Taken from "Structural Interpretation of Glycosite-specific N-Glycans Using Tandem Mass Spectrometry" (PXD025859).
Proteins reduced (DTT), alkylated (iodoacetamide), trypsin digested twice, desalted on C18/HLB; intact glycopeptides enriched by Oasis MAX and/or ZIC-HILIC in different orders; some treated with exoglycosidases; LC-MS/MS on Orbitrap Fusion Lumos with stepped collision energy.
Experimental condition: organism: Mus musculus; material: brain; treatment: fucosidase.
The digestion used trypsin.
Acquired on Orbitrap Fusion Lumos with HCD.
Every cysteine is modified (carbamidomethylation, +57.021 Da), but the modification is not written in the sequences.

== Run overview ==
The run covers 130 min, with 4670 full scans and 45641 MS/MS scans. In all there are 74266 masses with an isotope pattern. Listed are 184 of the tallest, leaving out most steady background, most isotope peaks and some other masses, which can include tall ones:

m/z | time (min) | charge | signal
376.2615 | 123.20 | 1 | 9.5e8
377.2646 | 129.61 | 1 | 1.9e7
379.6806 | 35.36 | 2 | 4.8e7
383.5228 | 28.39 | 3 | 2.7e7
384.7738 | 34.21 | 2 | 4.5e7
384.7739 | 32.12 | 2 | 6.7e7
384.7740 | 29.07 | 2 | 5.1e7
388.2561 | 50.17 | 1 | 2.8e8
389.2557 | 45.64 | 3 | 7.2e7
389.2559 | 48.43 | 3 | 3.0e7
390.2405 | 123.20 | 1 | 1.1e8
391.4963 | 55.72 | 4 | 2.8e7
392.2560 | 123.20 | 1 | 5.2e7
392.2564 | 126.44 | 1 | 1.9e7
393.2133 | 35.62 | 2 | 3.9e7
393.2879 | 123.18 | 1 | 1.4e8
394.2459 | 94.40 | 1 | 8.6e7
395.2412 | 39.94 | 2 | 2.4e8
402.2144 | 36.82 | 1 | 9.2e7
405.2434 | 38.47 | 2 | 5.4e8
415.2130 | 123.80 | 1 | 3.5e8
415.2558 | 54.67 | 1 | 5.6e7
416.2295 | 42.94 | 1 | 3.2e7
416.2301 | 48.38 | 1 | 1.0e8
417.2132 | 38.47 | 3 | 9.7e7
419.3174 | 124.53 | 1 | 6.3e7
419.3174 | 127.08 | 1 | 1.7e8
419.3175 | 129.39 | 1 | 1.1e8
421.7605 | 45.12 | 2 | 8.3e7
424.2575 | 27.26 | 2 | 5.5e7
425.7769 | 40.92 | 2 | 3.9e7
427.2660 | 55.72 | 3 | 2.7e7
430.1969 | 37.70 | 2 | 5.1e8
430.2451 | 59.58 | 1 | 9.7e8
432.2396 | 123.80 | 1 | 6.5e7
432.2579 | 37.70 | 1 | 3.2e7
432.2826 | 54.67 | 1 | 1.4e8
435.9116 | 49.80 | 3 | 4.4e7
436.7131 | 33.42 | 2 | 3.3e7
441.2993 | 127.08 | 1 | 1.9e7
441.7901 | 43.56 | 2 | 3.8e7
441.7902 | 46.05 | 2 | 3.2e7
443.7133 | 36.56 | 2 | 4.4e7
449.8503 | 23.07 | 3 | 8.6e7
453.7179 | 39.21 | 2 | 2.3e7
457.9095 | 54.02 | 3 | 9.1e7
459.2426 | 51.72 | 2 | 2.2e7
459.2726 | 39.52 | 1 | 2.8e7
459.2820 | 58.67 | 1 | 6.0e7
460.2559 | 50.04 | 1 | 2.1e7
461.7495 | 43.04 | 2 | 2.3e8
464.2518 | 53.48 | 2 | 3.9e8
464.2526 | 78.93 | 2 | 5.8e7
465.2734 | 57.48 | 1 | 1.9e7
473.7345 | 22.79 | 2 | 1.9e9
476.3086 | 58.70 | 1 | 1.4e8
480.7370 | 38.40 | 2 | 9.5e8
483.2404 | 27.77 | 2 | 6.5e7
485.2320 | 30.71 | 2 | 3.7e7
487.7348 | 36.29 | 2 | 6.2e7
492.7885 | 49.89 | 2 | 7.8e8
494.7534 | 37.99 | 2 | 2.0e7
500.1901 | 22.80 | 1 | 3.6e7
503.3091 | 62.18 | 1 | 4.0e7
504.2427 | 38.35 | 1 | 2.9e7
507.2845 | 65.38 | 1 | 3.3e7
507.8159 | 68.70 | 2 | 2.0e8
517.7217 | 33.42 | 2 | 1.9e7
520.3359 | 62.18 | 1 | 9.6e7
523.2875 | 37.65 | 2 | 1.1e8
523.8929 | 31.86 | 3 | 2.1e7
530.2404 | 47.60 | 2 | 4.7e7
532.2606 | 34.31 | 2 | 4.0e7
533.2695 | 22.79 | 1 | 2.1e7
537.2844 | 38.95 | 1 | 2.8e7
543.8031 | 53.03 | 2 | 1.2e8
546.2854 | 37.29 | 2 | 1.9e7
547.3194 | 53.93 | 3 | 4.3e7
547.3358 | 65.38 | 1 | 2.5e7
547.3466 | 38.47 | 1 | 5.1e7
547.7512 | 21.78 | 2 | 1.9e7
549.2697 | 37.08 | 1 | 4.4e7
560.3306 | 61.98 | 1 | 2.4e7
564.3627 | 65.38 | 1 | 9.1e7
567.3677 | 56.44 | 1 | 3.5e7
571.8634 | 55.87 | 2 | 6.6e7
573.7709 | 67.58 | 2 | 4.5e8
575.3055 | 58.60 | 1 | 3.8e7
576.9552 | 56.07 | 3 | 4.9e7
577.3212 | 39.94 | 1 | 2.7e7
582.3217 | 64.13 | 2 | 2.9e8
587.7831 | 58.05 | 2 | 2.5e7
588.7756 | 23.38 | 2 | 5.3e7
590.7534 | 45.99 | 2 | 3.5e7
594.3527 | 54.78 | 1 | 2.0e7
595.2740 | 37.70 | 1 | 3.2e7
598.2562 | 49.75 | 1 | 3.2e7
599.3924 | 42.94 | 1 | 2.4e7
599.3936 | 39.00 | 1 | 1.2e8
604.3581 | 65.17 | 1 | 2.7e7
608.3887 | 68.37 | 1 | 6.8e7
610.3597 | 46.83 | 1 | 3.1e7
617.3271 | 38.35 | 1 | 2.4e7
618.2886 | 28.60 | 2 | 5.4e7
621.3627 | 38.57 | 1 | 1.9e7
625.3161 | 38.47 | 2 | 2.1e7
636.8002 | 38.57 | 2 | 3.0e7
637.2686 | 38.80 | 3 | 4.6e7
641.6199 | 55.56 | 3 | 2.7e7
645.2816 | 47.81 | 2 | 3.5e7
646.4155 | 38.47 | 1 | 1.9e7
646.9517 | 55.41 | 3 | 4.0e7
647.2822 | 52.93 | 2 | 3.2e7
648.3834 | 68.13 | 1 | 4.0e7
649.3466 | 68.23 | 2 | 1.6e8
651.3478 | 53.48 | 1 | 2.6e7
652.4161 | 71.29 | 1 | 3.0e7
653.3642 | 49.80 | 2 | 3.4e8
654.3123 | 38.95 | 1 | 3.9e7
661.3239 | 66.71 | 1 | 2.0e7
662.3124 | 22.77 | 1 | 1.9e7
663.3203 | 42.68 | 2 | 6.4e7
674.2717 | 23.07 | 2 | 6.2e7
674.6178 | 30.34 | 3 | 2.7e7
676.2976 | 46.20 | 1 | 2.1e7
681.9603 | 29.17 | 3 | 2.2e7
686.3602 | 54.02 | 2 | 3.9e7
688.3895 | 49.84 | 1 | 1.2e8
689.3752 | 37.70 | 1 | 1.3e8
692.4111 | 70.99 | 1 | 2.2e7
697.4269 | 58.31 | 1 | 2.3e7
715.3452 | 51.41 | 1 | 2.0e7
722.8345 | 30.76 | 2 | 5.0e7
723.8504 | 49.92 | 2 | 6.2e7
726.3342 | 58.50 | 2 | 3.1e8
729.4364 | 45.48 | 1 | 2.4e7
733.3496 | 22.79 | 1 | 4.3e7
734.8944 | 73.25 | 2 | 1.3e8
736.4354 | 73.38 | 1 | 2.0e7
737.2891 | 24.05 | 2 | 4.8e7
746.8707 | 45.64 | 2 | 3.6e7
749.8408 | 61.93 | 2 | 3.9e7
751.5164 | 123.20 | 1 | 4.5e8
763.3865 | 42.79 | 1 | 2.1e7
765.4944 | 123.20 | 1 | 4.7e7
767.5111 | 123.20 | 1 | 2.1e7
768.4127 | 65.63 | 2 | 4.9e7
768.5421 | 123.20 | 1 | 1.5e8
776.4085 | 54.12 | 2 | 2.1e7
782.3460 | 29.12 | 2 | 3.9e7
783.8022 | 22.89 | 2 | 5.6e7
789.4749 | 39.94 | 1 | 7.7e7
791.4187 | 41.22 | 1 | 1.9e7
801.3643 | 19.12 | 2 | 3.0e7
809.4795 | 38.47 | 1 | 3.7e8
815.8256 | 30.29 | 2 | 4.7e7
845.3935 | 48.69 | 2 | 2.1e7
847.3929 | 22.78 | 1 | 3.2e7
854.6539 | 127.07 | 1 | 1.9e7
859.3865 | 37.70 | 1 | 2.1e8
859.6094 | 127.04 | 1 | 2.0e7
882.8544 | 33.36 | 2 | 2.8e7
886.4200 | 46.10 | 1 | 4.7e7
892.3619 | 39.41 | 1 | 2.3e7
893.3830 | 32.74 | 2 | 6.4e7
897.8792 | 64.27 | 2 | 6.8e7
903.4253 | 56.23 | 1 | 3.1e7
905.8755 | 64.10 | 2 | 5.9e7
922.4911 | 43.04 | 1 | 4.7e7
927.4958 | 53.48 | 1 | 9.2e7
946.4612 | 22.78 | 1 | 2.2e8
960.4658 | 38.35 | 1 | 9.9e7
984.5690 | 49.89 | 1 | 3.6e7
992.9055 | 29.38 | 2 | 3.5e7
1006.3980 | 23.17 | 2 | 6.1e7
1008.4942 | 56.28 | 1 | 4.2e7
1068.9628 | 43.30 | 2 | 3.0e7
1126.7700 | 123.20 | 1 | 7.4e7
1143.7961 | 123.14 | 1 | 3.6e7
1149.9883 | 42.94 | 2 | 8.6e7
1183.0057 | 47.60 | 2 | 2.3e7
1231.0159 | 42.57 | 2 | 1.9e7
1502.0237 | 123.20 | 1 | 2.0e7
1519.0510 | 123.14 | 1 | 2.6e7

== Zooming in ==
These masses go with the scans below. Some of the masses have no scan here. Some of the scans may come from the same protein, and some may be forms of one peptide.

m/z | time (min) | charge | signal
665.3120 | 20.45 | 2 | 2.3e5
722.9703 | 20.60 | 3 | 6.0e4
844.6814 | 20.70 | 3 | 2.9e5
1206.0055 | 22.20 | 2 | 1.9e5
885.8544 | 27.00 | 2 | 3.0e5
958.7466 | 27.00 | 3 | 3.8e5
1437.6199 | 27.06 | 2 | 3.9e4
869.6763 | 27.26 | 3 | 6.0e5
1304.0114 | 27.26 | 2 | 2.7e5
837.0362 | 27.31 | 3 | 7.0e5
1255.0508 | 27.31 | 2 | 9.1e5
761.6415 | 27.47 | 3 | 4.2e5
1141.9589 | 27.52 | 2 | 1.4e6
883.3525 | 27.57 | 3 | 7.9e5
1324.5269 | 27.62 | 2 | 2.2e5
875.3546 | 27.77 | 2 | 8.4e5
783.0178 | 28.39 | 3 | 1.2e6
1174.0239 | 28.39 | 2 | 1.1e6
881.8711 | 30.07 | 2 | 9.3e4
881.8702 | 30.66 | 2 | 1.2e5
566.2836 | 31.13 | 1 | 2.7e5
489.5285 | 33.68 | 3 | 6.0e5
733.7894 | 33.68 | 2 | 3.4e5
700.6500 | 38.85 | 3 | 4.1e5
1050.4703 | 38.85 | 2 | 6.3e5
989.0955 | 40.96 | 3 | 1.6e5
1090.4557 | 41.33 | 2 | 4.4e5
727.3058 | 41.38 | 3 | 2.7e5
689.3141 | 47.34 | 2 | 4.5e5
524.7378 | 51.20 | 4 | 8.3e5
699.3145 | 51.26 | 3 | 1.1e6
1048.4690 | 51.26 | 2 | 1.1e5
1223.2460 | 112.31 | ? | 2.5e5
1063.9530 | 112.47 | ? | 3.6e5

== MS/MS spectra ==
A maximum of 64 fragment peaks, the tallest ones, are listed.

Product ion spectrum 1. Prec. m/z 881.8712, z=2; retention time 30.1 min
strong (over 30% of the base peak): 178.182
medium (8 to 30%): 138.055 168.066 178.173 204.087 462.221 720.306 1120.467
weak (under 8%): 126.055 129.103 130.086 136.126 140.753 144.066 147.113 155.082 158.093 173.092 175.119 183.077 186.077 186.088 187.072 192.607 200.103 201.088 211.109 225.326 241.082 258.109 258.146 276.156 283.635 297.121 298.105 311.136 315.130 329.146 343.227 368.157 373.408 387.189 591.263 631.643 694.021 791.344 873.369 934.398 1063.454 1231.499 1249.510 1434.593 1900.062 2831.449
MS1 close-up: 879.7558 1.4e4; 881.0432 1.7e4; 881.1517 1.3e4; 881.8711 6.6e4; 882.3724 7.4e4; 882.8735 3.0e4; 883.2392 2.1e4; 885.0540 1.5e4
Candidate peptides:
1. EAQGQEGEE(+14.02)AEEGEEK - 85%
2. anything else - 15%
Protein: Neurofilament heavy polypeptide (Nefh, P19246)
Peak labels: y1-H2O (129.10) | y1-NH3 (130.09) | y1 (147.11) | a2 (173.09) | b2-H2O (183.08) | b2 (201.09) | y2-H2O (258.15) | y2 (276.16) | int GQE-H2O (297.12) | b3-H2O (311.14) | int GQE (315.13) | b3 (329.15) | b4-H2O (368.16) | y3-H2O (387.19) | y4 (462.22) | y5 (591.26) | y6 (720.31) | y7 (791.34) | y8 (934.40) | y9 (1063.45) | y10 (1120.47) | y11-H2O (1231.50) | y11 (1249.51) | y13 (1434.59)

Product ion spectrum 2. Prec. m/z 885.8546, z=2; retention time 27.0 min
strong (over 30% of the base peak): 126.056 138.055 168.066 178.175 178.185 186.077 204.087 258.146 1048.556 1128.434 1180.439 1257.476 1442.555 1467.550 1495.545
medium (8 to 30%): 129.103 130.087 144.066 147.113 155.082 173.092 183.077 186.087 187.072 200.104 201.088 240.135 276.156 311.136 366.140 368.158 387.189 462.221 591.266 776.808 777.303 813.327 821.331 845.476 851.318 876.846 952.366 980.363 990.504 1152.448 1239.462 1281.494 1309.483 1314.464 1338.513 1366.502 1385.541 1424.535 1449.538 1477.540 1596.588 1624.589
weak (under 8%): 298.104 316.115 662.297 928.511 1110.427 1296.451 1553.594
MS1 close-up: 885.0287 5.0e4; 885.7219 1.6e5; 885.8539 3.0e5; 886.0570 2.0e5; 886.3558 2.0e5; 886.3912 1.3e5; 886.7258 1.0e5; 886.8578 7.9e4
Relative to scan 1, this peptide measures about 7.97 Da heavier. Recurring here: that scan's b2, y1, y2, y4 and y5. Moved by the same mass: that scan's y10 to 1128.43, y11 to 1257.48, y13 to 1442.56.
Candidate peptides:
1. EAQGQEGEEAEEGEEK, carrying a sodium ion in place of a proton (+21.982 Da) at an undetermined site - 90%
Protein: Neurofilament heavy polypeptide (Nefh, P19246)
Peak labels: y1-H2O (129.10) | y1-NH3 (130.09) | y1 (147.11) | a2 (173.09) | b2-H2O (183.08) | int QG (186.09) | int EG (187.07) | int AQ (200.10) | b2 (201.09) | y2-H2O (258.15) | y2 (276.16) | int EGE-H2O (298.10) | b3-H2O (311.14) | int EGE (316.12) | b4-H2O (368.16) | y3-H2O (387.19) | y4 (462.22) | y5 (591.27) | y14-H2O^2 (776.81) | y14-NH3^2 (777.30) | y15^2 (821.33) | p-H2O^2 (876.85) | a9 (952.37) | b9 (980.36) | y10-H2O (1110.43) | y10 (1128.43) | a11 (1152.45) | b11 (1180.44) | y11-H2O (1239.46) | y11 (1257.48) | a12 (1281.49) | b12 (1309.48) | a13 (1338.51) | b13 (1366.50) | y12 (1385.54) | y13-H2O (1424.54) | y13 (1442.56) | a14 (1467.55) | b14-H2O (1477.54) | b14 (1495.55) | y14-NH3 (1553.59) | a15 (1596.59) | b15 (1624.59)

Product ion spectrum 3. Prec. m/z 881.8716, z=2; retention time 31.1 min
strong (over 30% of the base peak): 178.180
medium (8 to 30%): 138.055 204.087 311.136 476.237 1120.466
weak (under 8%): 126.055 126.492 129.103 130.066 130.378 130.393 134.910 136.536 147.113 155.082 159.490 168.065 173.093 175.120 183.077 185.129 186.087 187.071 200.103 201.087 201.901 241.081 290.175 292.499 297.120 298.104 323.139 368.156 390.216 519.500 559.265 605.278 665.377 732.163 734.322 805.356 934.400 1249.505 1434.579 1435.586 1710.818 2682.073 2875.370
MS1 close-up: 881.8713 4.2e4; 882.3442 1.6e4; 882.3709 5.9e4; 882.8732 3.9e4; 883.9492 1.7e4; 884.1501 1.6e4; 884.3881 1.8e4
The same precursor as scan 1. A modification may sit on another residue here, which would move the fragments between the two sites. Recurring here: that scan's b2, y1, y8, y10, y11 and y13.
Candidate peptides:
1. EAQGQEGEEAEEGEE(+14.02)K - 80%
2. EAQGQEGEEAEEGE(+14.02)EK - 10%
Too few site-determining ions to place the modification firmly.
Protein: Neurofilament heavy polypeptide (Nefh, P19246)
Peak labels under the best match: y1-H2O (129.10) | y1 (147.11) | a2 (173.09) | b2-H2O (183.08) | b2 (201.09) | y2 (290.18) | b3-H2O (311.14) | b4-H2O (368.16) | y4 (476.24) | y5 (605.28) | y6 (734.32) | y7 (805.36) | y8 (934.40) | y10 (1120.47) | y11 (1249.51) | y13 (1434.58) | y13 iso1 (1435.59)

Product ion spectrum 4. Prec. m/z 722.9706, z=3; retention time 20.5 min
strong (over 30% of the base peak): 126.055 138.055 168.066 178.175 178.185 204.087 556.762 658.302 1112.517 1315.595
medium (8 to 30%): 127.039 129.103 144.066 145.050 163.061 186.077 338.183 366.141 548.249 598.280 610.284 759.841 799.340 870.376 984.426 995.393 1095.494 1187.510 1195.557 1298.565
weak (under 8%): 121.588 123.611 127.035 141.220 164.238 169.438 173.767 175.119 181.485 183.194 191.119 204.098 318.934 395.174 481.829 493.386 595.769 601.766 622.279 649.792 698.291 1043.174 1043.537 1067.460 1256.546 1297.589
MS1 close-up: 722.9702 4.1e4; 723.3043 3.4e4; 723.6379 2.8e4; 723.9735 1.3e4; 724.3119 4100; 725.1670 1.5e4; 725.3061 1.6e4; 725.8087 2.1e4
Candidate peptides:
1. KN(+1054.37)ASNMEYR - 90%
Protein: Neuroplastin (Nptn, P97300)
Peak labels: HexNAc fragment (138.06) | HexNAc fragment (144.07) | HexNAc-2H2O (168.07) | y1 (175.12) | HexNAc-H2O (186.08) | HexNAc (204.09) | y2 (338.18) | HexHexNAc (366.14) | Y0^2 (556.76) | Y1^2 (658.30) | Y2^2 (759.84) | y6 (799.34) | y7 (870.38) | y8 (984.43) | Y0 (1112.52) | Y1 (1315.60)

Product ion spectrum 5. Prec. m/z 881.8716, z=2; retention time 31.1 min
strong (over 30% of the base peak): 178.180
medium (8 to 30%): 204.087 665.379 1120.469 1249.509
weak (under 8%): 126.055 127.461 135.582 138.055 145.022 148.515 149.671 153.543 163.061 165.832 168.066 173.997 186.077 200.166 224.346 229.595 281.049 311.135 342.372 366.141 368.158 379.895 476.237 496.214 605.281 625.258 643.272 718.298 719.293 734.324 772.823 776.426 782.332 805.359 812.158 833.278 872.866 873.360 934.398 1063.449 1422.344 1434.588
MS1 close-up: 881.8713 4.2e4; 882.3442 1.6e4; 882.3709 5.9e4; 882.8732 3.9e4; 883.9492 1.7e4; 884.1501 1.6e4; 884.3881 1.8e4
Candidate peptides:
1. EAQGQEGEEAEEGE(+14.02)EK - 45%
2. EAQGQEGEEAEEGEE(+14.02)K - 45%
3. anything else - 10%
Too few site-determining ions to place the modification firmly.
Protein: Neurofilament heavy polypeptide (Nefh, P19246)
Peak labels under the best match: b3-H2O (311.14) | b4-H2O (368.16) | y4 (476.24) | b5-H2O (496.21) | y5 (605.28) | y11^2 (625.26) | b6 (643.27) | y6 (734.32) | y14-H2O^2 (772.82) | y7 (805.36) | p-H2O^2 (872.87) | p-NH3^2 (873.36) | y8 (934.40) | y9 (1063.45) | y10 (1120.47) | y11 (1249.51) | y13 (1434.59)

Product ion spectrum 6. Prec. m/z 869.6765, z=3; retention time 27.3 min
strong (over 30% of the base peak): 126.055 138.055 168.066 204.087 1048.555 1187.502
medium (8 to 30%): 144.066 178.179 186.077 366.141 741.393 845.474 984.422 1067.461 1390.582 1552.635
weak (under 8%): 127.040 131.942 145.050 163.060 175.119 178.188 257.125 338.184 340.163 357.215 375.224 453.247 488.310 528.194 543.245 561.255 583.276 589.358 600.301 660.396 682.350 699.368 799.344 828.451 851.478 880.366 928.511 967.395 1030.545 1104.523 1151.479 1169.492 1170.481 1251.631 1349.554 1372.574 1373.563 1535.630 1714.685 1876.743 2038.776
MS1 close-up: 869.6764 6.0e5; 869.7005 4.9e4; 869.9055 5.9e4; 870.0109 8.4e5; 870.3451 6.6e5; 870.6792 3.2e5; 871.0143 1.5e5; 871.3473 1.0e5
Candidate peptides:
1. N(+1622.58)ASNMEYR - 90%
Protein: Neuroplastin (Nptn, P97300)
Peak labels: HexNAc fragment (138.06) | HexNAc fragment (144.07) | HexNAc-2H2O (168.07) | y1 (175.12) | HexNAc-H2O (186.08) | HexNAc (204.09) | y2 (338.18) | HexHexNAc (366.14) | Hex2HexNAc (528.19) | y6 (799.34) | Y0 (984.42) | Y1 (1187.50) | Y2 (1390.58) | Y3 (1552.64) | Y4 (1714.69) | Y5 (1876.74)

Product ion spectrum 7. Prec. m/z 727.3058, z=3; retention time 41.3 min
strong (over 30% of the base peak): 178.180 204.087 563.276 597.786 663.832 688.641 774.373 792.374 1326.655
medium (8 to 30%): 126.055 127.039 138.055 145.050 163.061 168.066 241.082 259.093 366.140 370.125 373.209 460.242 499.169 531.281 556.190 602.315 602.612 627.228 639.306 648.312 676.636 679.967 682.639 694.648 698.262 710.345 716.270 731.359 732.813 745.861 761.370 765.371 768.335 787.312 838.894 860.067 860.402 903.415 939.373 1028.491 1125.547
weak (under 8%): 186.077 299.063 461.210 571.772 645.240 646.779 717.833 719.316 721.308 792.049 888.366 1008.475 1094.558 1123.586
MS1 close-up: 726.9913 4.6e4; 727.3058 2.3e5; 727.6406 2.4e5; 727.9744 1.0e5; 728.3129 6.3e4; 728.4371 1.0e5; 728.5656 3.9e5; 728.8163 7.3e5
Candidate peptides:
1. EEEEGAAATS(+79.97)PPAEEAASPEK - 99%
Protein: Neurofilament heavy polypeptide (Nefh, P19246)
Peak labels: b2-H2O (241.08) | b2 (259.09) | b3-H2O (370.13) | y3 (373.21) | y4 (460.24) | b4-H2O (499.17) | y5 (531.28) | b5-H2O (556.19) | y11^2 (563.28) | y12-H3PO4^2 (597.79) | y6 (602.32) | b6-H2O (627.23) | b6 (645.24) | y12^2 (646.78) | y13-H3PO4^2 (648.31) | p-H3PO4^3 (694.65) | b7-H2O (698.26) | b7 (716.27) | y7 (731.36) | y14^2 (732.81) | y15^2 (768.34) | b8 (787.31) | y8 (860.40) | b9 (888.37) | y10 (1028.49) | y11 (1125.55)

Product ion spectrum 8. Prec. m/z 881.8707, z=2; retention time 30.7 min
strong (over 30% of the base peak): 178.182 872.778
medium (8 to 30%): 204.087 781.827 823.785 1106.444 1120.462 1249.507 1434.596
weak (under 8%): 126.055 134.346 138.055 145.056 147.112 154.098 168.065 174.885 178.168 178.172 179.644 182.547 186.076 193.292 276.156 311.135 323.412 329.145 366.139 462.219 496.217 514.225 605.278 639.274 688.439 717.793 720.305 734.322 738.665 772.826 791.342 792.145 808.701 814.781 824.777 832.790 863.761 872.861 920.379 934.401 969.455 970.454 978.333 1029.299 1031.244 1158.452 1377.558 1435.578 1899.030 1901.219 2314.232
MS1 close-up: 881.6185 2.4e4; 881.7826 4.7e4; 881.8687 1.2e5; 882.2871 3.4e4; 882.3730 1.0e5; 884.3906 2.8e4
Candidate peptides:
1. EAQGQE(+14.02)GEEAEEGEEK - 45%
2. EAQGQEGEEAEE(+14.02)GEEK - 35%
3. EAQGQEGEE(+14.02)AEEGEEK - 5%
4. anything else - 15%
Too few site-determining ions to place the modification firmly.
Protein: Neurofilament heavy polypeptide (Nefh, P19246)
Peak labels under the best match: y1 (147.11) | y2 (276.16) | b3-H2O (311.14) | b3 (329.15) | y4 (462.22) | b5-H2O (496.22) | b5 (514.23) | b6-H2O (639.27) | y13^2 (717.79) | y6 (720.31) | y14-H2O^2 (772.83) | y14^2 (781.83) | y7 (791.34) | p-H2O^2 (872.86) | y8 (920.38) | y10 (1106.44) | y11 (1249.51) | y12 (1377.56) | y13 (1434.60)

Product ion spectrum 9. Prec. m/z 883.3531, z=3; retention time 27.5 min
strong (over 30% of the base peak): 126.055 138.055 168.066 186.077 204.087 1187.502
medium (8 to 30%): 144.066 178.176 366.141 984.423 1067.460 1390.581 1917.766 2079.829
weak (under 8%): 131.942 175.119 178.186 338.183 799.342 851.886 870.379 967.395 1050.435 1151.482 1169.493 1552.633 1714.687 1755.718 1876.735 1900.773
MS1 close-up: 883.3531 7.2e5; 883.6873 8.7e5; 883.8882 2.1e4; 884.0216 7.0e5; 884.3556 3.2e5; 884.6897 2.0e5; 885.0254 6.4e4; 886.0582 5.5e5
Candidate peptides:
1. N(+1663.61)ASNMEYR - 90%
Protein: Neuroplastin (Nptn, P97300)
Peak labels: HexNAc fragment (138.06) | HexNAc fragment (144.07) | HexNAc-2H2O (168.07) | y1 (175.12) | HexNAc-H2O (186.08) | HexNAc (204.09) | y2 (338.18) | HexHexNAc (366.14) | y6 (799.34) | y7 (870.38) | Y0 (984.42) | Y1 (1187.50) | Y2 (1390.58) | Y3 (1552.63) | Y4 (1714.69) | Y5 (1876.74)

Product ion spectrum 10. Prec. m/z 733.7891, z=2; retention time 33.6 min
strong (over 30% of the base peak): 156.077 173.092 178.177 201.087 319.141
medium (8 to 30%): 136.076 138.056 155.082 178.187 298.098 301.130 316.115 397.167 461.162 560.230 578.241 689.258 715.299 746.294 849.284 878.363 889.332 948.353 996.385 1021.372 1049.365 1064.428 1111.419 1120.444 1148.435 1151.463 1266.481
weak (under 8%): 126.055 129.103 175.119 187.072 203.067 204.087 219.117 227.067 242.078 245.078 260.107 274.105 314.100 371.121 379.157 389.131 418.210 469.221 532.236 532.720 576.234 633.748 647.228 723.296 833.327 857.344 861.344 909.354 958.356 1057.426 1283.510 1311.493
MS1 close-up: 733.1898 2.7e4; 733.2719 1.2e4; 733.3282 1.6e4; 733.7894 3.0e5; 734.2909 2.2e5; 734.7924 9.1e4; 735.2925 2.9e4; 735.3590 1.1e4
Candidate peptides:
1. AEDSGEYHCVYH - 99%
Protein: Neuroplastin (Nptn, P97300)
Peak labels: immonium Y (136.08) | y1 (156.08) | a2 (173.09) | int GE (187.07) | b2 (201.09) | int DS (203.07) | int ED-H2O (227.07) | int ED (245.08) | int CV (260.11) | int SGE (274.11) | int HC (298.10) | y2-H2O (301.13) | b3 (316.12) | y2 (319.14) | int EDSG (389.13) | int HCV (397.17) | y3 (418.21) | int YHC (461.16) | y8^2 (532.72) | y4-H2O (560.23) | y9^2 (576.23) | y4 (578.24) | y10^2 (633.75) | y11-H2O^2 (689.26) | y5 (715.30) | a8 (861.34) | y6 (878.36) | b8 (889.33) | a9 (1021.37) | b9 (1049.37) | y8 (1064.43) | a10 (1120.44) | b10 (1148.44) | y9 (1151.46) | y10 (1266.48) | a11 (1283.51) | b11 (1311.49)

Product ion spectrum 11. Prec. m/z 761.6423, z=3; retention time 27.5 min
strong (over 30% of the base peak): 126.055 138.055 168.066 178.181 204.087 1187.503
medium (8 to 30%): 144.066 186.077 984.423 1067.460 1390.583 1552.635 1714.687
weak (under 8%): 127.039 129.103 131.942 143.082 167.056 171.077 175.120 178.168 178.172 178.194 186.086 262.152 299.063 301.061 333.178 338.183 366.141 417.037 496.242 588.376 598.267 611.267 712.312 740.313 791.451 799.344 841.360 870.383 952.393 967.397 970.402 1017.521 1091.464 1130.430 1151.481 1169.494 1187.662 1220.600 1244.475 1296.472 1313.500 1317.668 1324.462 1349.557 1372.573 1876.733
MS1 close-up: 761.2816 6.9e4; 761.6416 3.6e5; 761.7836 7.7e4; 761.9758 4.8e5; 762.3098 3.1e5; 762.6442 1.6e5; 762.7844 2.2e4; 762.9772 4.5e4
Candidate peptides:
1. NASNMEYR, glycosylated (about 1298 Da of glycan, composition uncertain) - 90%
Protein: Neuroplastin (Nptn, P97300)
Peak labels: HexNAc fragment (138.06) | HexNAc fragment (144.07) | HexNAc-2H2O (168.07) | y1 (175.12) | HexNAc-H2O (186.08) | b2 (186.09) | HexNAc (204.09) | y2 (338.18) | HexHexNAc (366.14) | y4 (598.27) | y5 (712.31) | y6 (799.34) | y7 (870.38) | Y0 (984.42) | Y1 (1187.50) | Y2 (1390.58) | Y3 (1552.64) | Y4 (1714.69) | Y5 (1876.73)

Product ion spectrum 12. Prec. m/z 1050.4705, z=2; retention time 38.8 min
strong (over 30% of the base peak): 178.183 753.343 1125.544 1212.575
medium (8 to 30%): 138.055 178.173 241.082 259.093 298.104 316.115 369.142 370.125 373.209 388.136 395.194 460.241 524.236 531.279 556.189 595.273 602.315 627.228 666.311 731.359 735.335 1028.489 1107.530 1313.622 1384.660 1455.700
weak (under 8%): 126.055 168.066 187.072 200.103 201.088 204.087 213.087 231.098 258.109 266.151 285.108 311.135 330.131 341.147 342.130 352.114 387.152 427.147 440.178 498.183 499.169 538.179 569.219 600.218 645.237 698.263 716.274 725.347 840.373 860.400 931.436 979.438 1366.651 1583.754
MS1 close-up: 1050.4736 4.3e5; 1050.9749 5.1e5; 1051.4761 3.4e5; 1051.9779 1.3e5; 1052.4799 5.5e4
Compared with scan 7, the neutral mass is about 79.97 Da lighter. Shared peaks include that scan's y3, y4, y5, y6, y7, y8, y10 and y11.
Candidate peptides:
1. EEEEGAAATSPPAEEAASPEK - 99%
Protein: Neurofilament heavy polypeptide (Nefh, P19246)
Peak labels: int EG (187.07) | int GAA (200.10) | int AE (201.09) | a2 (231.10) | b2-H2O (241.08) | int EGA (258.11) | b2 (259.09) | int PPA (266.15) | int EEG-H2O (298.10) | int EEG (316.12) | int AEE (330.13) | b3-H2O (370.13) | y3 (373.21) | int EEGA (387.15) | b3 (388.14) | int PPAE (395.19) | y4 (460.24) | b4-H2O (499.17) | int PPAEE (524.24) | y5 (531.28) | b5-H2O (556.19) | int PPAEEA (595.27) | y6 (602.32) | b6-H2O (627.23) | b6 (645.24) | b7-H2O (698.26) | b7 (716.27) | y7 (731.36) | y8 (860.40) | y9 (931.44) | y10 (1028.49) | y11-H2O (1107.53) | y11 (1125.54) | y12 (1212.58) | y13 (1313.62) | y14-H2O (1366.65) | y14 (1384.66) | y15 (1455.70) | y17 (1583.75)

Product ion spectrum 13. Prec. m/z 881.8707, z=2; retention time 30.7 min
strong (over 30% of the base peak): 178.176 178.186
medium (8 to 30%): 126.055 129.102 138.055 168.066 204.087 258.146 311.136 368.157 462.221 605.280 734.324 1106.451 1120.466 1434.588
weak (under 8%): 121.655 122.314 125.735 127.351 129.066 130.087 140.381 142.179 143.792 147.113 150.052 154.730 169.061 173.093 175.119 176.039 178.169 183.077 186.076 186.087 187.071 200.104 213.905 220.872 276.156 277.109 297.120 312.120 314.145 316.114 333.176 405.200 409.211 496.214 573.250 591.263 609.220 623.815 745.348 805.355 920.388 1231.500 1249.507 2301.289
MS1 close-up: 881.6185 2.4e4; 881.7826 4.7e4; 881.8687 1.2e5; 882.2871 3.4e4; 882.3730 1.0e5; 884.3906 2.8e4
Same precursor as scan 1. A modification may sit on another residue here, which would move the fragments between the two sites. Shared peaks include scan 1's y1, y2, y4, y5, y10, y11 and y13.
Candidate peptides:
1. EAQGQEGEEAE(+14.02)EGEEK - 55%
2. EAQGQE(+14.02)GEEAEEGEEK - 15%
3. EAQGQEGEEAEE(+14.02)GEEK - 10%
4. anything else - 20%
Too few site-determining ions to place the modification firmly.
Protein: Neurofilament heavy polypeptide (Nefh, P19246)
Peak labels under the best match: y1-H2O (129.10) | y1-NH3 (130.09) | y1 (147.11) | a2 (173.09) | b2-H2O (183.08) | y2-H2O (258.15) | y2 (276.16) | b3-H2O (311.14) | b3-NH3 (312.12) | int QGQ (314.15) | int EGE (316.11) | b4-H2O (368.16) | y3 (405.20) | y4 (462.22) | b5-H2O (496.21) | y5-H2O (573.25) | y5 (591.26) | y6 (734.32) | y7 (805.36) | y10 (1120.47) | y11-H2O (1231.50) | y11 (1249.51) | y13 (1434.59)

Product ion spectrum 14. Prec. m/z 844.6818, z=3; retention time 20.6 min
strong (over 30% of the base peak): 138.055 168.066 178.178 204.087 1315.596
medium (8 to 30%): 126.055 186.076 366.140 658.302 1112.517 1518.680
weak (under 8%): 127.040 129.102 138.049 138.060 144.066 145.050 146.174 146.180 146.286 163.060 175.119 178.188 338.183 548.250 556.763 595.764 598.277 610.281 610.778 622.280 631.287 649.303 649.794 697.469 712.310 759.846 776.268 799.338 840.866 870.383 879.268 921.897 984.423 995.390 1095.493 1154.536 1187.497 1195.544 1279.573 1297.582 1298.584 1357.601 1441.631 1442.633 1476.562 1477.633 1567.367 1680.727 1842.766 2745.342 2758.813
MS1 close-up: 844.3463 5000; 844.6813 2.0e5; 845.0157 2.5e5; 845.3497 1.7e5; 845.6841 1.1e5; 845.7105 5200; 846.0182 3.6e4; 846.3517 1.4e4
Candidate peptides:
1. KN(+1419.50)ASNMEYR - 90%
Protein: Neuroplastin (Nptn, P97300)
Peak labels: HexNAc fragment (138.06) | HexNAc fragment (144.07) | HexNAc-2H2O (168.07) | y1 (175.12) | HexNAc-H2O (186.08) | HexNAc (204.09) | y2 (338.18) | HexHexNAc (366.14) | Y0^2 (556.76) | Y1^2 (658.30) | y5 (712.31) | Y2^2 (759.85) | y6 (799.34) | Y3^2 (840.87) | y7 (870.38) | Y4^2 (921.90) | y8 (984.42) | Y0 (1112.52) | Y1 (1315.60) | Y2 (1518.68) | Y3 (1680.73) | Y4 (1842.77)

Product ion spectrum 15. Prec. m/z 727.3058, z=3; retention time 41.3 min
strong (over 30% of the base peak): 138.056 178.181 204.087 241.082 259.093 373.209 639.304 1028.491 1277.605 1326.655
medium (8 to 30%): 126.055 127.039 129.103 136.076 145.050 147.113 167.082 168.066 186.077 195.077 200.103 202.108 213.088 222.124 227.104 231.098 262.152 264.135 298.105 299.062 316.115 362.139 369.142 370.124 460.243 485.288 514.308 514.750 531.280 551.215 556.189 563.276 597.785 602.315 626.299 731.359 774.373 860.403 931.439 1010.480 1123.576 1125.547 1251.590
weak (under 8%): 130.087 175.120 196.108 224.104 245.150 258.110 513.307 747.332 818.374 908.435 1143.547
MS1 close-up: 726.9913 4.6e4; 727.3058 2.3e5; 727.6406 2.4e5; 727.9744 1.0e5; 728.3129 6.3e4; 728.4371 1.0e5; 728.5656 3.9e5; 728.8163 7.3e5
Same precursor as scan 7 and at about the same time. Shared peaks include that scan's y4, y5, y6, y7, y8, y10, y11 and y11^2.
Candidate peptides:
1. EEEEGAAATS(+79.97)PPAEEAASPEK - 95%
Protein: Neurofilament heavy polypeptide (Nefh, P19246)
Peak labels: y1-H2O (129.10) | y1-NH3 (130.09) | y1 (147.11) | int GAA (200.10) | a2 (231.10) | b2-H2O (241.08) | int EGA (258.11) | b2 (259.09) | int EEG-H2O (298.11) | int EEG (316.12) | b3-H2O (370.12) | y3 (373.21) | y4 (460.24) | y10^2 (514.75) | y5 (531.28) | b5-H2O (556.19) | y11^2 (563.28) | y12-H3PO4^2 (597.79) | y6 (602.32) | y7 (731.36) | y8 (860.40) | y9 (931.44) | y10-H2O (1010.48) | y10 (1028.49) | y11 (1125.55)

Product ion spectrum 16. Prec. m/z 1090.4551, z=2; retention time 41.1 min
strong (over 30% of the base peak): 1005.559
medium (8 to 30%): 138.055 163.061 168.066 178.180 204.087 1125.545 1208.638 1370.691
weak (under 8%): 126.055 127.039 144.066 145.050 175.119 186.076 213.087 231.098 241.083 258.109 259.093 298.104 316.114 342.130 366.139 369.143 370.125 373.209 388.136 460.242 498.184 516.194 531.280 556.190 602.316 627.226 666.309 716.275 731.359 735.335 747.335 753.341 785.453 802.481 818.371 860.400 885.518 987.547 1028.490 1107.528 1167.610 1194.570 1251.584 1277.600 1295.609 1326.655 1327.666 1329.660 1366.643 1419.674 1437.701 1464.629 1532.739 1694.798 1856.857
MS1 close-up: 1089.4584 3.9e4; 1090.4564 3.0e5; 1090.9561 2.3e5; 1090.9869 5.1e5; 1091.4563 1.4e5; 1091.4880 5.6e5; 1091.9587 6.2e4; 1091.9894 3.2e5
The same neutral mass as scan 7, in a different charge state and at about the same time. Shared peaks include scan 7's y3, y4, y5, y6, y7, y8, y10 and y11.
Candidate peptides:
1. EEEEGAAATS(+79.97)PPAEEAASPEK - 90%
2. EEEEGAAAT(+79.97)SPPAEEAASPEK - 5%
Too few site-determining ions to place the modification firmly.
Protein: Neurofilament heavy polypeptide (Nefh, P19246)
Peak labels under the best match: a2 (231.10) | b2-H2O (241.08) | b2 (259.09) | b3-H2O (370.13) | y3 (373.21) | b3 (388.14) | y4 (460.24) | y5 (531.28) | b5-H2O (556.19) | y6 (602.32) | b6-H2O (627.23) | b7 (716.28) | y7 (731.36) | y8 (860.40) | y10 (1028.49) | y11-H2O (1107.53) | y11 (1125.55) | y12-H3PO4 (1194.57) | y13-H3PO4 (1295.61) | y14-H3PO4 (1366.64) | y15-H3PO4 (1437.70) | y14 (1464.63) | y18-H3PO4 (1694.80)

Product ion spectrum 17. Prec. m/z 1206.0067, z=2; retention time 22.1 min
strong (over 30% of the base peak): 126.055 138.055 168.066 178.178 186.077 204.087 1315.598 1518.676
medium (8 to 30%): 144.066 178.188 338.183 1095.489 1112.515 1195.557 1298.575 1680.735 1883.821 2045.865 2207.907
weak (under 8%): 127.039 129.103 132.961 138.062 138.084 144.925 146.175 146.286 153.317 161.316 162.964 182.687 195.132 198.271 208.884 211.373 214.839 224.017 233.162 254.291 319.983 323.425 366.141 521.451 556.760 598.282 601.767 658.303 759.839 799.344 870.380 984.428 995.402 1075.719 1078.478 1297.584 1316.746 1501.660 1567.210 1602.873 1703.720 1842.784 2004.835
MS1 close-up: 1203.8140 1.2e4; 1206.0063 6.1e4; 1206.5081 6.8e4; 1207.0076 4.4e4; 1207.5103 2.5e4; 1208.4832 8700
Candidate peptides:
1. KN(+1298.48)ASNMEYR - 90%
Protein: Neuroplastin (Nptn, P97300)
Peak labels: HexNAc fragment (138.06) | HexNAc fragment (144.07) | HexNAc-2H2O (168.07) | HexNAc-H2O (186.08) | HexNAc (204.09) | y2 (338.18) | HexHexNAc (366.14) | Y0^2 (556.76) | Y1^2 (658.30) | Y2^2 (759.84) | y6 (799.34) | y7 (870.38) | y8 (984.43) | Y0 (1112.52) | Y1 (1315.60) | Y2 (1518.68) | Y3 (1680.74) | Y4 (1842.78) | Y5 (2004.84)

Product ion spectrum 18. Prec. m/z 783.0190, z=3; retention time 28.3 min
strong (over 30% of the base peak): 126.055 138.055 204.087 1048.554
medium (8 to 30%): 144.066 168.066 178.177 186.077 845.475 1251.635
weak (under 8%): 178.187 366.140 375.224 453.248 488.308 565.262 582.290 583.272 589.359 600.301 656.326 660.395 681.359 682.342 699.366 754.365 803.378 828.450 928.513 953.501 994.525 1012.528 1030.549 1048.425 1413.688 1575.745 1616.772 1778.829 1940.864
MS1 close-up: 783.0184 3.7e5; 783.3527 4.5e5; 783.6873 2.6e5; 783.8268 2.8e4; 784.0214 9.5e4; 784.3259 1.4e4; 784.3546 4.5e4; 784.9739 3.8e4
Candidate peptides:
1. AN(+1501.56)ATIEVK - 90%
Protein: Neuroplastin (Nptn, P97300)
Peak labels: HexNAc fragment (138.06) | HexNAc fragment (144.07) | HexNAc-2H2O (168.07) | HexNAc-H2O (186.08) | HexNAc (204.09) | HexHexNAc (366.14) | y3 (375.22) | b5-H2O (453.25) | y4 (488.31) | b6-H2O (582.29) | b6-NH3 (583.27) | y5 (589.36) | b6 (600.30) | y6 (660.40) | b7-H2O (681.36) | b7-NH3 (682.34) | b7 (699.37) | Y0 (845.48) | Y1 (1048.55) | Y2 (1251.64) | Y3 (1413.69) | Y4 (1575.75)

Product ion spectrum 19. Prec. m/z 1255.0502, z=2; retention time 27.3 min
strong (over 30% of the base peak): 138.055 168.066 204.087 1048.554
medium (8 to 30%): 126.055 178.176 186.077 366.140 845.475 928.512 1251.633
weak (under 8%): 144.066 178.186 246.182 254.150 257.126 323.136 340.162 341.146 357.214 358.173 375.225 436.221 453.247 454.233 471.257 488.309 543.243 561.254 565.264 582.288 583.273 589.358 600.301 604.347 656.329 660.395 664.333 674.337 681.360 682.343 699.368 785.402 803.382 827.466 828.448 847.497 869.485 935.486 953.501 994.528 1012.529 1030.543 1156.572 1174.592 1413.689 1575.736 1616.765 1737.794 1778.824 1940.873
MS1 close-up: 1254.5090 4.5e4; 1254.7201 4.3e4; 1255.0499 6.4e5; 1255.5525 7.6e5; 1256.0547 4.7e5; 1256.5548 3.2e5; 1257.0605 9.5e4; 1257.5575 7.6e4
Candidate peptides:
1. AN(+1663.61)ATIEVK - 90%
Protein: Neuroplastin (Nptn, P97300)
Peak labels: HexNAc fragment (138.06) | HexNAc fragment (144.07) | HexNAc-2H2O (168.07) | HexNAc-H2O (186.08) | HexNAc (204.09) | y2 (246.18) | b3 (257.13) | b4-H2O (340.16) | b4-NH3 (341.15) | y3-H2O (357.21) | b4 (358.17) | HexHexNAc (366.14) | y3 (375.23) | b5-H2O (453.25) | b5-NH3 (454.23) | b5 (471.26) | y4 (488.31) | b6-H2O (582.29) | b6-NH3 (583.27) | y5 (589.36) | b6 (600.30) | y6 (660.40) | b7-H2O (681.36) | b7-NH3 (682.34) | b7 (699.37) | Y0 (845.48) | Y1 (1048.55) | Y2 (1251.63) | Y3 (1413.69) | Y4 (1575.74) | Y5 (1737.79)

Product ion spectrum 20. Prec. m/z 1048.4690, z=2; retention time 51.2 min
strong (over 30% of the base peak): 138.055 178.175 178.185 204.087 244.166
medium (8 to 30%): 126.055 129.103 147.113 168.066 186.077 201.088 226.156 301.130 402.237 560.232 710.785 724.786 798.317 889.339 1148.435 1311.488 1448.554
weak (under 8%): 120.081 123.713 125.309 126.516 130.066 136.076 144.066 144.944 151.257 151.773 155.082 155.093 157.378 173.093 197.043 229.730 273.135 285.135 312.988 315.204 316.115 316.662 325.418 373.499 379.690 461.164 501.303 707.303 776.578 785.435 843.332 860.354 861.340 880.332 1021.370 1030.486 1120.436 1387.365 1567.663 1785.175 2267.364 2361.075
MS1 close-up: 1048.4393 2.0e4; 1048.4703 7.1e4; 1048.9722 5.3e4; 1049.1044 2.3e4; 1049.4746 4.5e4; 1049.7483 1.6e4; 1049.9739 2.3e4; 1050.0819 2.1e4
Against scan 10, this peptide measures about 629.36 Da heavier. Recurring here: scan 10's b2, b3, b8, b10 and b11. Shifted by that mass: scan 10's y1 to 785.44 (y7 here).
Candidate peptides:
1. AEDSGEYHCVYHFVSAPK - 99%
Protein: Neuroplastin (Nptn, P97300)
Peak labels: immonium F (120.08) | y1-H2O (129.10) | immonium Y (136.08) | y1 (147.11) | a2 (173.09) | b2 (201.09) | y2-H2O (226.16) | y2 (244.17) | y3 (315.20) | b3 (316.12) | y4 (402.24) | int YHC (461.16) | y5 (501.30) | int YHCV (560.23) | b12^2 (724.79) | y7 (785.44) | b13^2 (798.32) | a8 (861.34) | b8 (889.34) | a10 (1120.44) | b10 (1148.44) | b11 (1311.49) | b12 (1448.55)

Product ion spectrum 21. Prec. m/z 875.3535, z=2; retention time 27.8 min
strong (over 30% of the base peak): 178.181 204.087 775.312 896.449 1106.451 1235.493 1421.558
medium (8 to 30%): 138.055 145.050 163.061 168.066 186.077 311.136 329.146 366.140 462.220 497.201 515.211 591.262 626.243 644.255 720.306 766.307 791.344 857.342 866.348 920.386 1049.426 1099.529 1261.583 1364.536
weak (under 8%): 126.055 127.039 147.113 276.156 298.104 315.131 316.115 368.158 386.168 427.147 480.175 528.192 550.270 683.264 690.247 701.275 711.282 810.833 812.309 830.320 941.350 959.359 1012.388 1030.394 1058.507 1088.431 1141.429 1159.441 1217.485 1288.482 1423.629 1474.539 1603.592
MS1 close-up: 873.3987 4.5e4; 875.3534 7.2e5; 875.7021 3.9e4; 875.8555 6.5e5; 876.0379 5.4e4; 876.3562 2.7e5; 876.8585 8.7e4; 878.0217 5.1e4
Relative to scan 1, this peptide measures about 13.04 Da lighter. Shared peaks include scan 1's b3, y1, y2, y4, y5, y6 and y7. Moved by the same mass: that scan's y13 to 1421.56.
Candidate peptides:
1. EAQGQ(+0.98)EGEEAEEGEEK - 99%
Protein: Neurofilament heavy polypeptide (Nefh, P19246)
Peak labels: y1 (147.11) | y2 (276.16) | int GQ(+0.98)E-H2O (298.10) | b3-H2O (311.14) | int QGQ(+0.98) (315.13) | int GQ(+0.98)E (316.12) | b3 (329.15) | b4-H2O (368.16) | b4 (386.17) | y4 (462.22) | b5-H2O (497.20) | b5 (515.21) | y5 (591.26) | b6-H2O (626.24) | b6 (644.26) | b7-H2O (683.26) | b7 (701.28) | y13^2 (711.28) | y6 (720.31) | y14-H2O^2 (766.31) | y14^2 (775.31) | y7 (791.34) | y15^2 (810.83) | b8-H2O (812.31) | b8 (830.32) | p-H2O^2 (866.35) | y8 (920.39) | b9-H2O (941.35) | b9 (959.36) | b10-H2O (1012.39) | b10 (1030.39) | y9 (1049.43) | y10-H2O (1088.43) | y10 (1106.45) | b11-H2O (1141.43) | b11 (1159.44) | y11-H2O (1217.49) | y11 (1235.49) | b12 (1288.48) | y12 (1364.54) | y13 (1421.56) | b14 (1474.54) | b15 (1603.59)

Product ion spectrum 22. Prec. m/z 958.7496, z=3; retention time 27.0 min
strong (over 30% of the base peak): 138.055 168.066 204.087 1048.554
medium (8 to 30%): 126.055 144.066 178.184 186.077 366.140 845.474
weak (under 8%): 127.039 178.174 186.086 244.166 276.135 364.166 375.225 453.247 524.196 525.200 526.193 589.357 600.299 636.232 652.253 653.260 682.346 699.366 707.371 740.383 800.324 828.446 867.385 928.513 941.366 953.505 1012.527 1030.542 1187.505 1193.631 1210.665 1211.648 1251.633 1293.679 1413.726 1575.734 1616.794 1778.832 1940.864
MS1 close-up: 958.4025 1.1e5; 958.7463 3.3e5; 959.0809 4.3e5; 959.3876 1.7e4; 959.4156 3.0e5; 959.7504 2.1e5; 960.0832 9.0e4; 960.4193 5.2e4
Candidate peptides:
1. ANATIEVK plus an N-glycan near 2029 Da; its composition is open - 90%
Protein: Neuroplastin (Nptn, P97300)
Peak labels: HexNAc fragment (138.06) | HexNAc fragment (144.07) | HexNAc-2H2O (168.07) | HexNAc-H2O (186.08) | b2 (186.09) | HexNAc (204.09) | HexHexNAc (366.14) | y3 (375.23) | b5-H2O (453.25) | y5 (589.36) | b6 (600.30) | b7-NH3 (682.35) | b7 (699.37) | Y0 (845.47) | Y1 (1048.55) | Y2 (1251.63) | Y4 (1575.73)

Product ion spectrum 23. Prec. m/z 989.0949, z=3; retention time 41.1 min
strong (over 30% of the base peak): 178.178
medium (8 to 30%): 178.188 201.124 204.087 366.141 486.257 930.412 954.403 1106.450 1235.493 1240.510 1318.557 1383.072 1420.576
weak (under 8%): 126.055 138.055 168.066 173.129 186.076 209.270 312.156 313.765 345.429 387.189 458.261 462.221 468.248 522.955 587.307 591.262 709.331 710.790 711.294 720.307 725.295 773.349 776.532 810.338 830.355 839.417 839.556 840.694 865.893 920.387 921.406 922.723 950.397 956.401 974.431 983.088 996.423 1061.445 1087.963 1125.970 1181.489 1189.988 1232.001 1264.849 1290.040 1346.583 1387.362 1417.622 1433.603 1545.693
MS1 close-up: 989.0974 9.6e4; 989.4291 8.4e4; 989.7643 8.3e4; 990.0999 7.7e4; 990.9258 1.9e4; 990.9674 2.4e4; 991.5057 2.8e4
Compared with scan 1, the neutral mass is about 1202.54 Da heavier. Recurring here: that scan's y4, y5 and y6.
Candidate peptides:
1. VTEGVTEEEDKEAQGQEGEEAEEGEEK - 99%
Protein: Neurofilament heavy polypeptide (Nefh, P19246)
Peak labels: a2 (173.13) | b2 (201.12) | b3-H2O (312.16) | b4 (387.19) | a5 (458.26) | y4 (462.22) | b5-H2O (468.25) | b5 (486.26) | b6 (587.31) | y5 (591.26) | b13^2 (709.33) | y13^2 (710.79) | y13^2 iso1 (711.29) | y6 (720.31) | b14^2 (773.35) | y15^2 (810.34) | b16^2 (865.89) | y8 (920.39) | b17-H2O^2 (921.41) | b17^2 (930.41) | b18-NH3^2 (950.40) | b9 (974.43) | p-H2O^3 (983.09) | y18^2 (996.42) | b20^2 (1087.96) | y10 (1106.45) | y21^2 (1189.99) | y22-NH3^2 (1232.00) | y11 (1235.49) | y22^2 (1240.51) | y23^2 (1290.04) | y24^2 (1318.56) | b12 (1346.58) | y25^2 (1383.07) | b13 (1417.62) | y13 (1420.58) | y26^2 (1433.60) | b14 (1545.69)

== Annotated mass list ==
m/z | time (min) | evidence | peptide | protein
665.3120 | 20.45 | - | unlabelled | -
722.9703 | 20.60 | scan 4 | KN(+1054.37)ASNMEYR | Nptn
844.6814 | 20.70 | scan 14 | KN(+1419.50)ASNMEYR | Nptn
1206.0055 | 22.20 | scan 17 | KN(+1298.48)ASNMEYR | Nptn
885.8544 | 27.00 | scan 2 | EAQGQEGEEAEEGEEK with a sodium ion in place of a proton (+21.982 Da) (unlocalised) | Nefh
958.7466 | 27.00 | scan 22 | ANATIEVK with an N-glycan of about 2029 Da, composition not settled | Nptn
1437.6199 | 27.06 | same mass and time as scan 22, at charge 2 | ANATIEVK, glycosylated (about 2029 Da of glycan, composition uncertain) | Nptn
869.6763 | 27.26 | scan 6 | N(+1622.58)ASNMEYR | Nptn
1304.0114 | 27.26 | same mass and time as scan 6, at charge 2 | N(+1622.58)ASNMEYR | Nptn
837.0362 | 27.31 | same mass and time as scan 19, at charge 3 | AN(+1663.61)ATIEVK | Nptn
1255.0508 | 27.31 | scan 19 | AN(+1663.61)ATIEVK | Nptn
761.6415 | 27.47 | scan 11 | NASNMEYR, glycosylated (about 1298 Da of glycan, composition uncertain) | Nptn
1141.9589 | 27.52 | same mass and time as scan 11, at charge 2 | NASNMEYR, glycosylated (about 1298 Da of glycan, composition uncertain) | Nptn
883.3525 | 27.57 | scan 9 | N(+1663.61)ASNMEYR | Nptn
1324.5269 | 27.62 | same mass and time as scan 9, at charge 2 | N(+1663.61)ASNMEYR | Nptn
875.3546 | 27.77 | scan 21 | EAQGQ(+0.98)EGEEAEEGEEK | Nefh
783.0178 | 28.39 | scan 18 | AN(+1501.56)ATIEVK | Nptn
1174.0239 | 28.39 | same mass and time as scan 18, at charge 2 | AN(+1501.56)ATIEVK | Nptn
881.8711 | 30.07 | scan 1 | EAQGQEGEE(+14.02)AEEGEEK | Nefh
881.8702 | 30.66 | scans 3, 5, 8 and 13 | EAQGQEGEEAEEGEE(+14.02)K (site uncertain) | Nefh
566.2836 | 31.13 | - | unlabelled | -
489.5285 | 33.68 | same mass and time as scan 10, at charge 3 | AEDSGEYHCVYH | Nptn
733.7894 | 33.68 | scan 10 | AEDSGEYHCVYH | Nptn
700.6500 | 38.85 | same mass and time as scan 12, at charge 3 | EEEEGAAATSPPAEEAASPEK | Nefh
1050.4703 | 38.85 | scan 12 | EEEEGAAATSPPAEEAASPEK | Nefh
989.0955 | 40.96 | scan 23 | VTEGVTEEEDKEAQGQEGEEAEEGEEK | Nefh
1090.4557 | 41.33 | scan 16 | EEEEGAAATS(+79.97)PPAEEAASPEK (site uncertain) | Nefh
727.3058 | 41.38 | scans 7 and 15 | EEEEGAAATS(+79.97)PPAEEAASPEK | Nefh
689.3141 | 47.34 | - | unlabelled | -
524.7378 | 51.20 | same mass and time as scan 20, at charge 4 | AEDSGEYHCVYHFVSAPK | Nptn
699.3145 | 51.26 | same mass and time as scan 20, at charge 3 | AEDSGEYHCVYHFVSAPK | Nptn
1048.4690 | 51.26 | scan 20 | AEDSGEYHCVYHFVSAPK | Nptn
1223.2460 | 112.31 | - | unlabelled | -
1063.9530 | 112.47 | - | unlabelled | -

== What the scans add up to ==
- Scans 1, 2, 3, 5, 7, 8, 12, 13, 15, 16, 21 and 23: 3 peptides of Neurofilament heavy polypeptide (Nefh, P19246). These scans cover residues 464-511 of its 1090 residues.
- Scans 4, 6, 9, 10, 11, 14, 17, 18, 19, 20 and 22: 5 peptides of Neuroplastin (Nptn, P97300). These scans cover residues 195-203 and 209-234 of its 397 residues.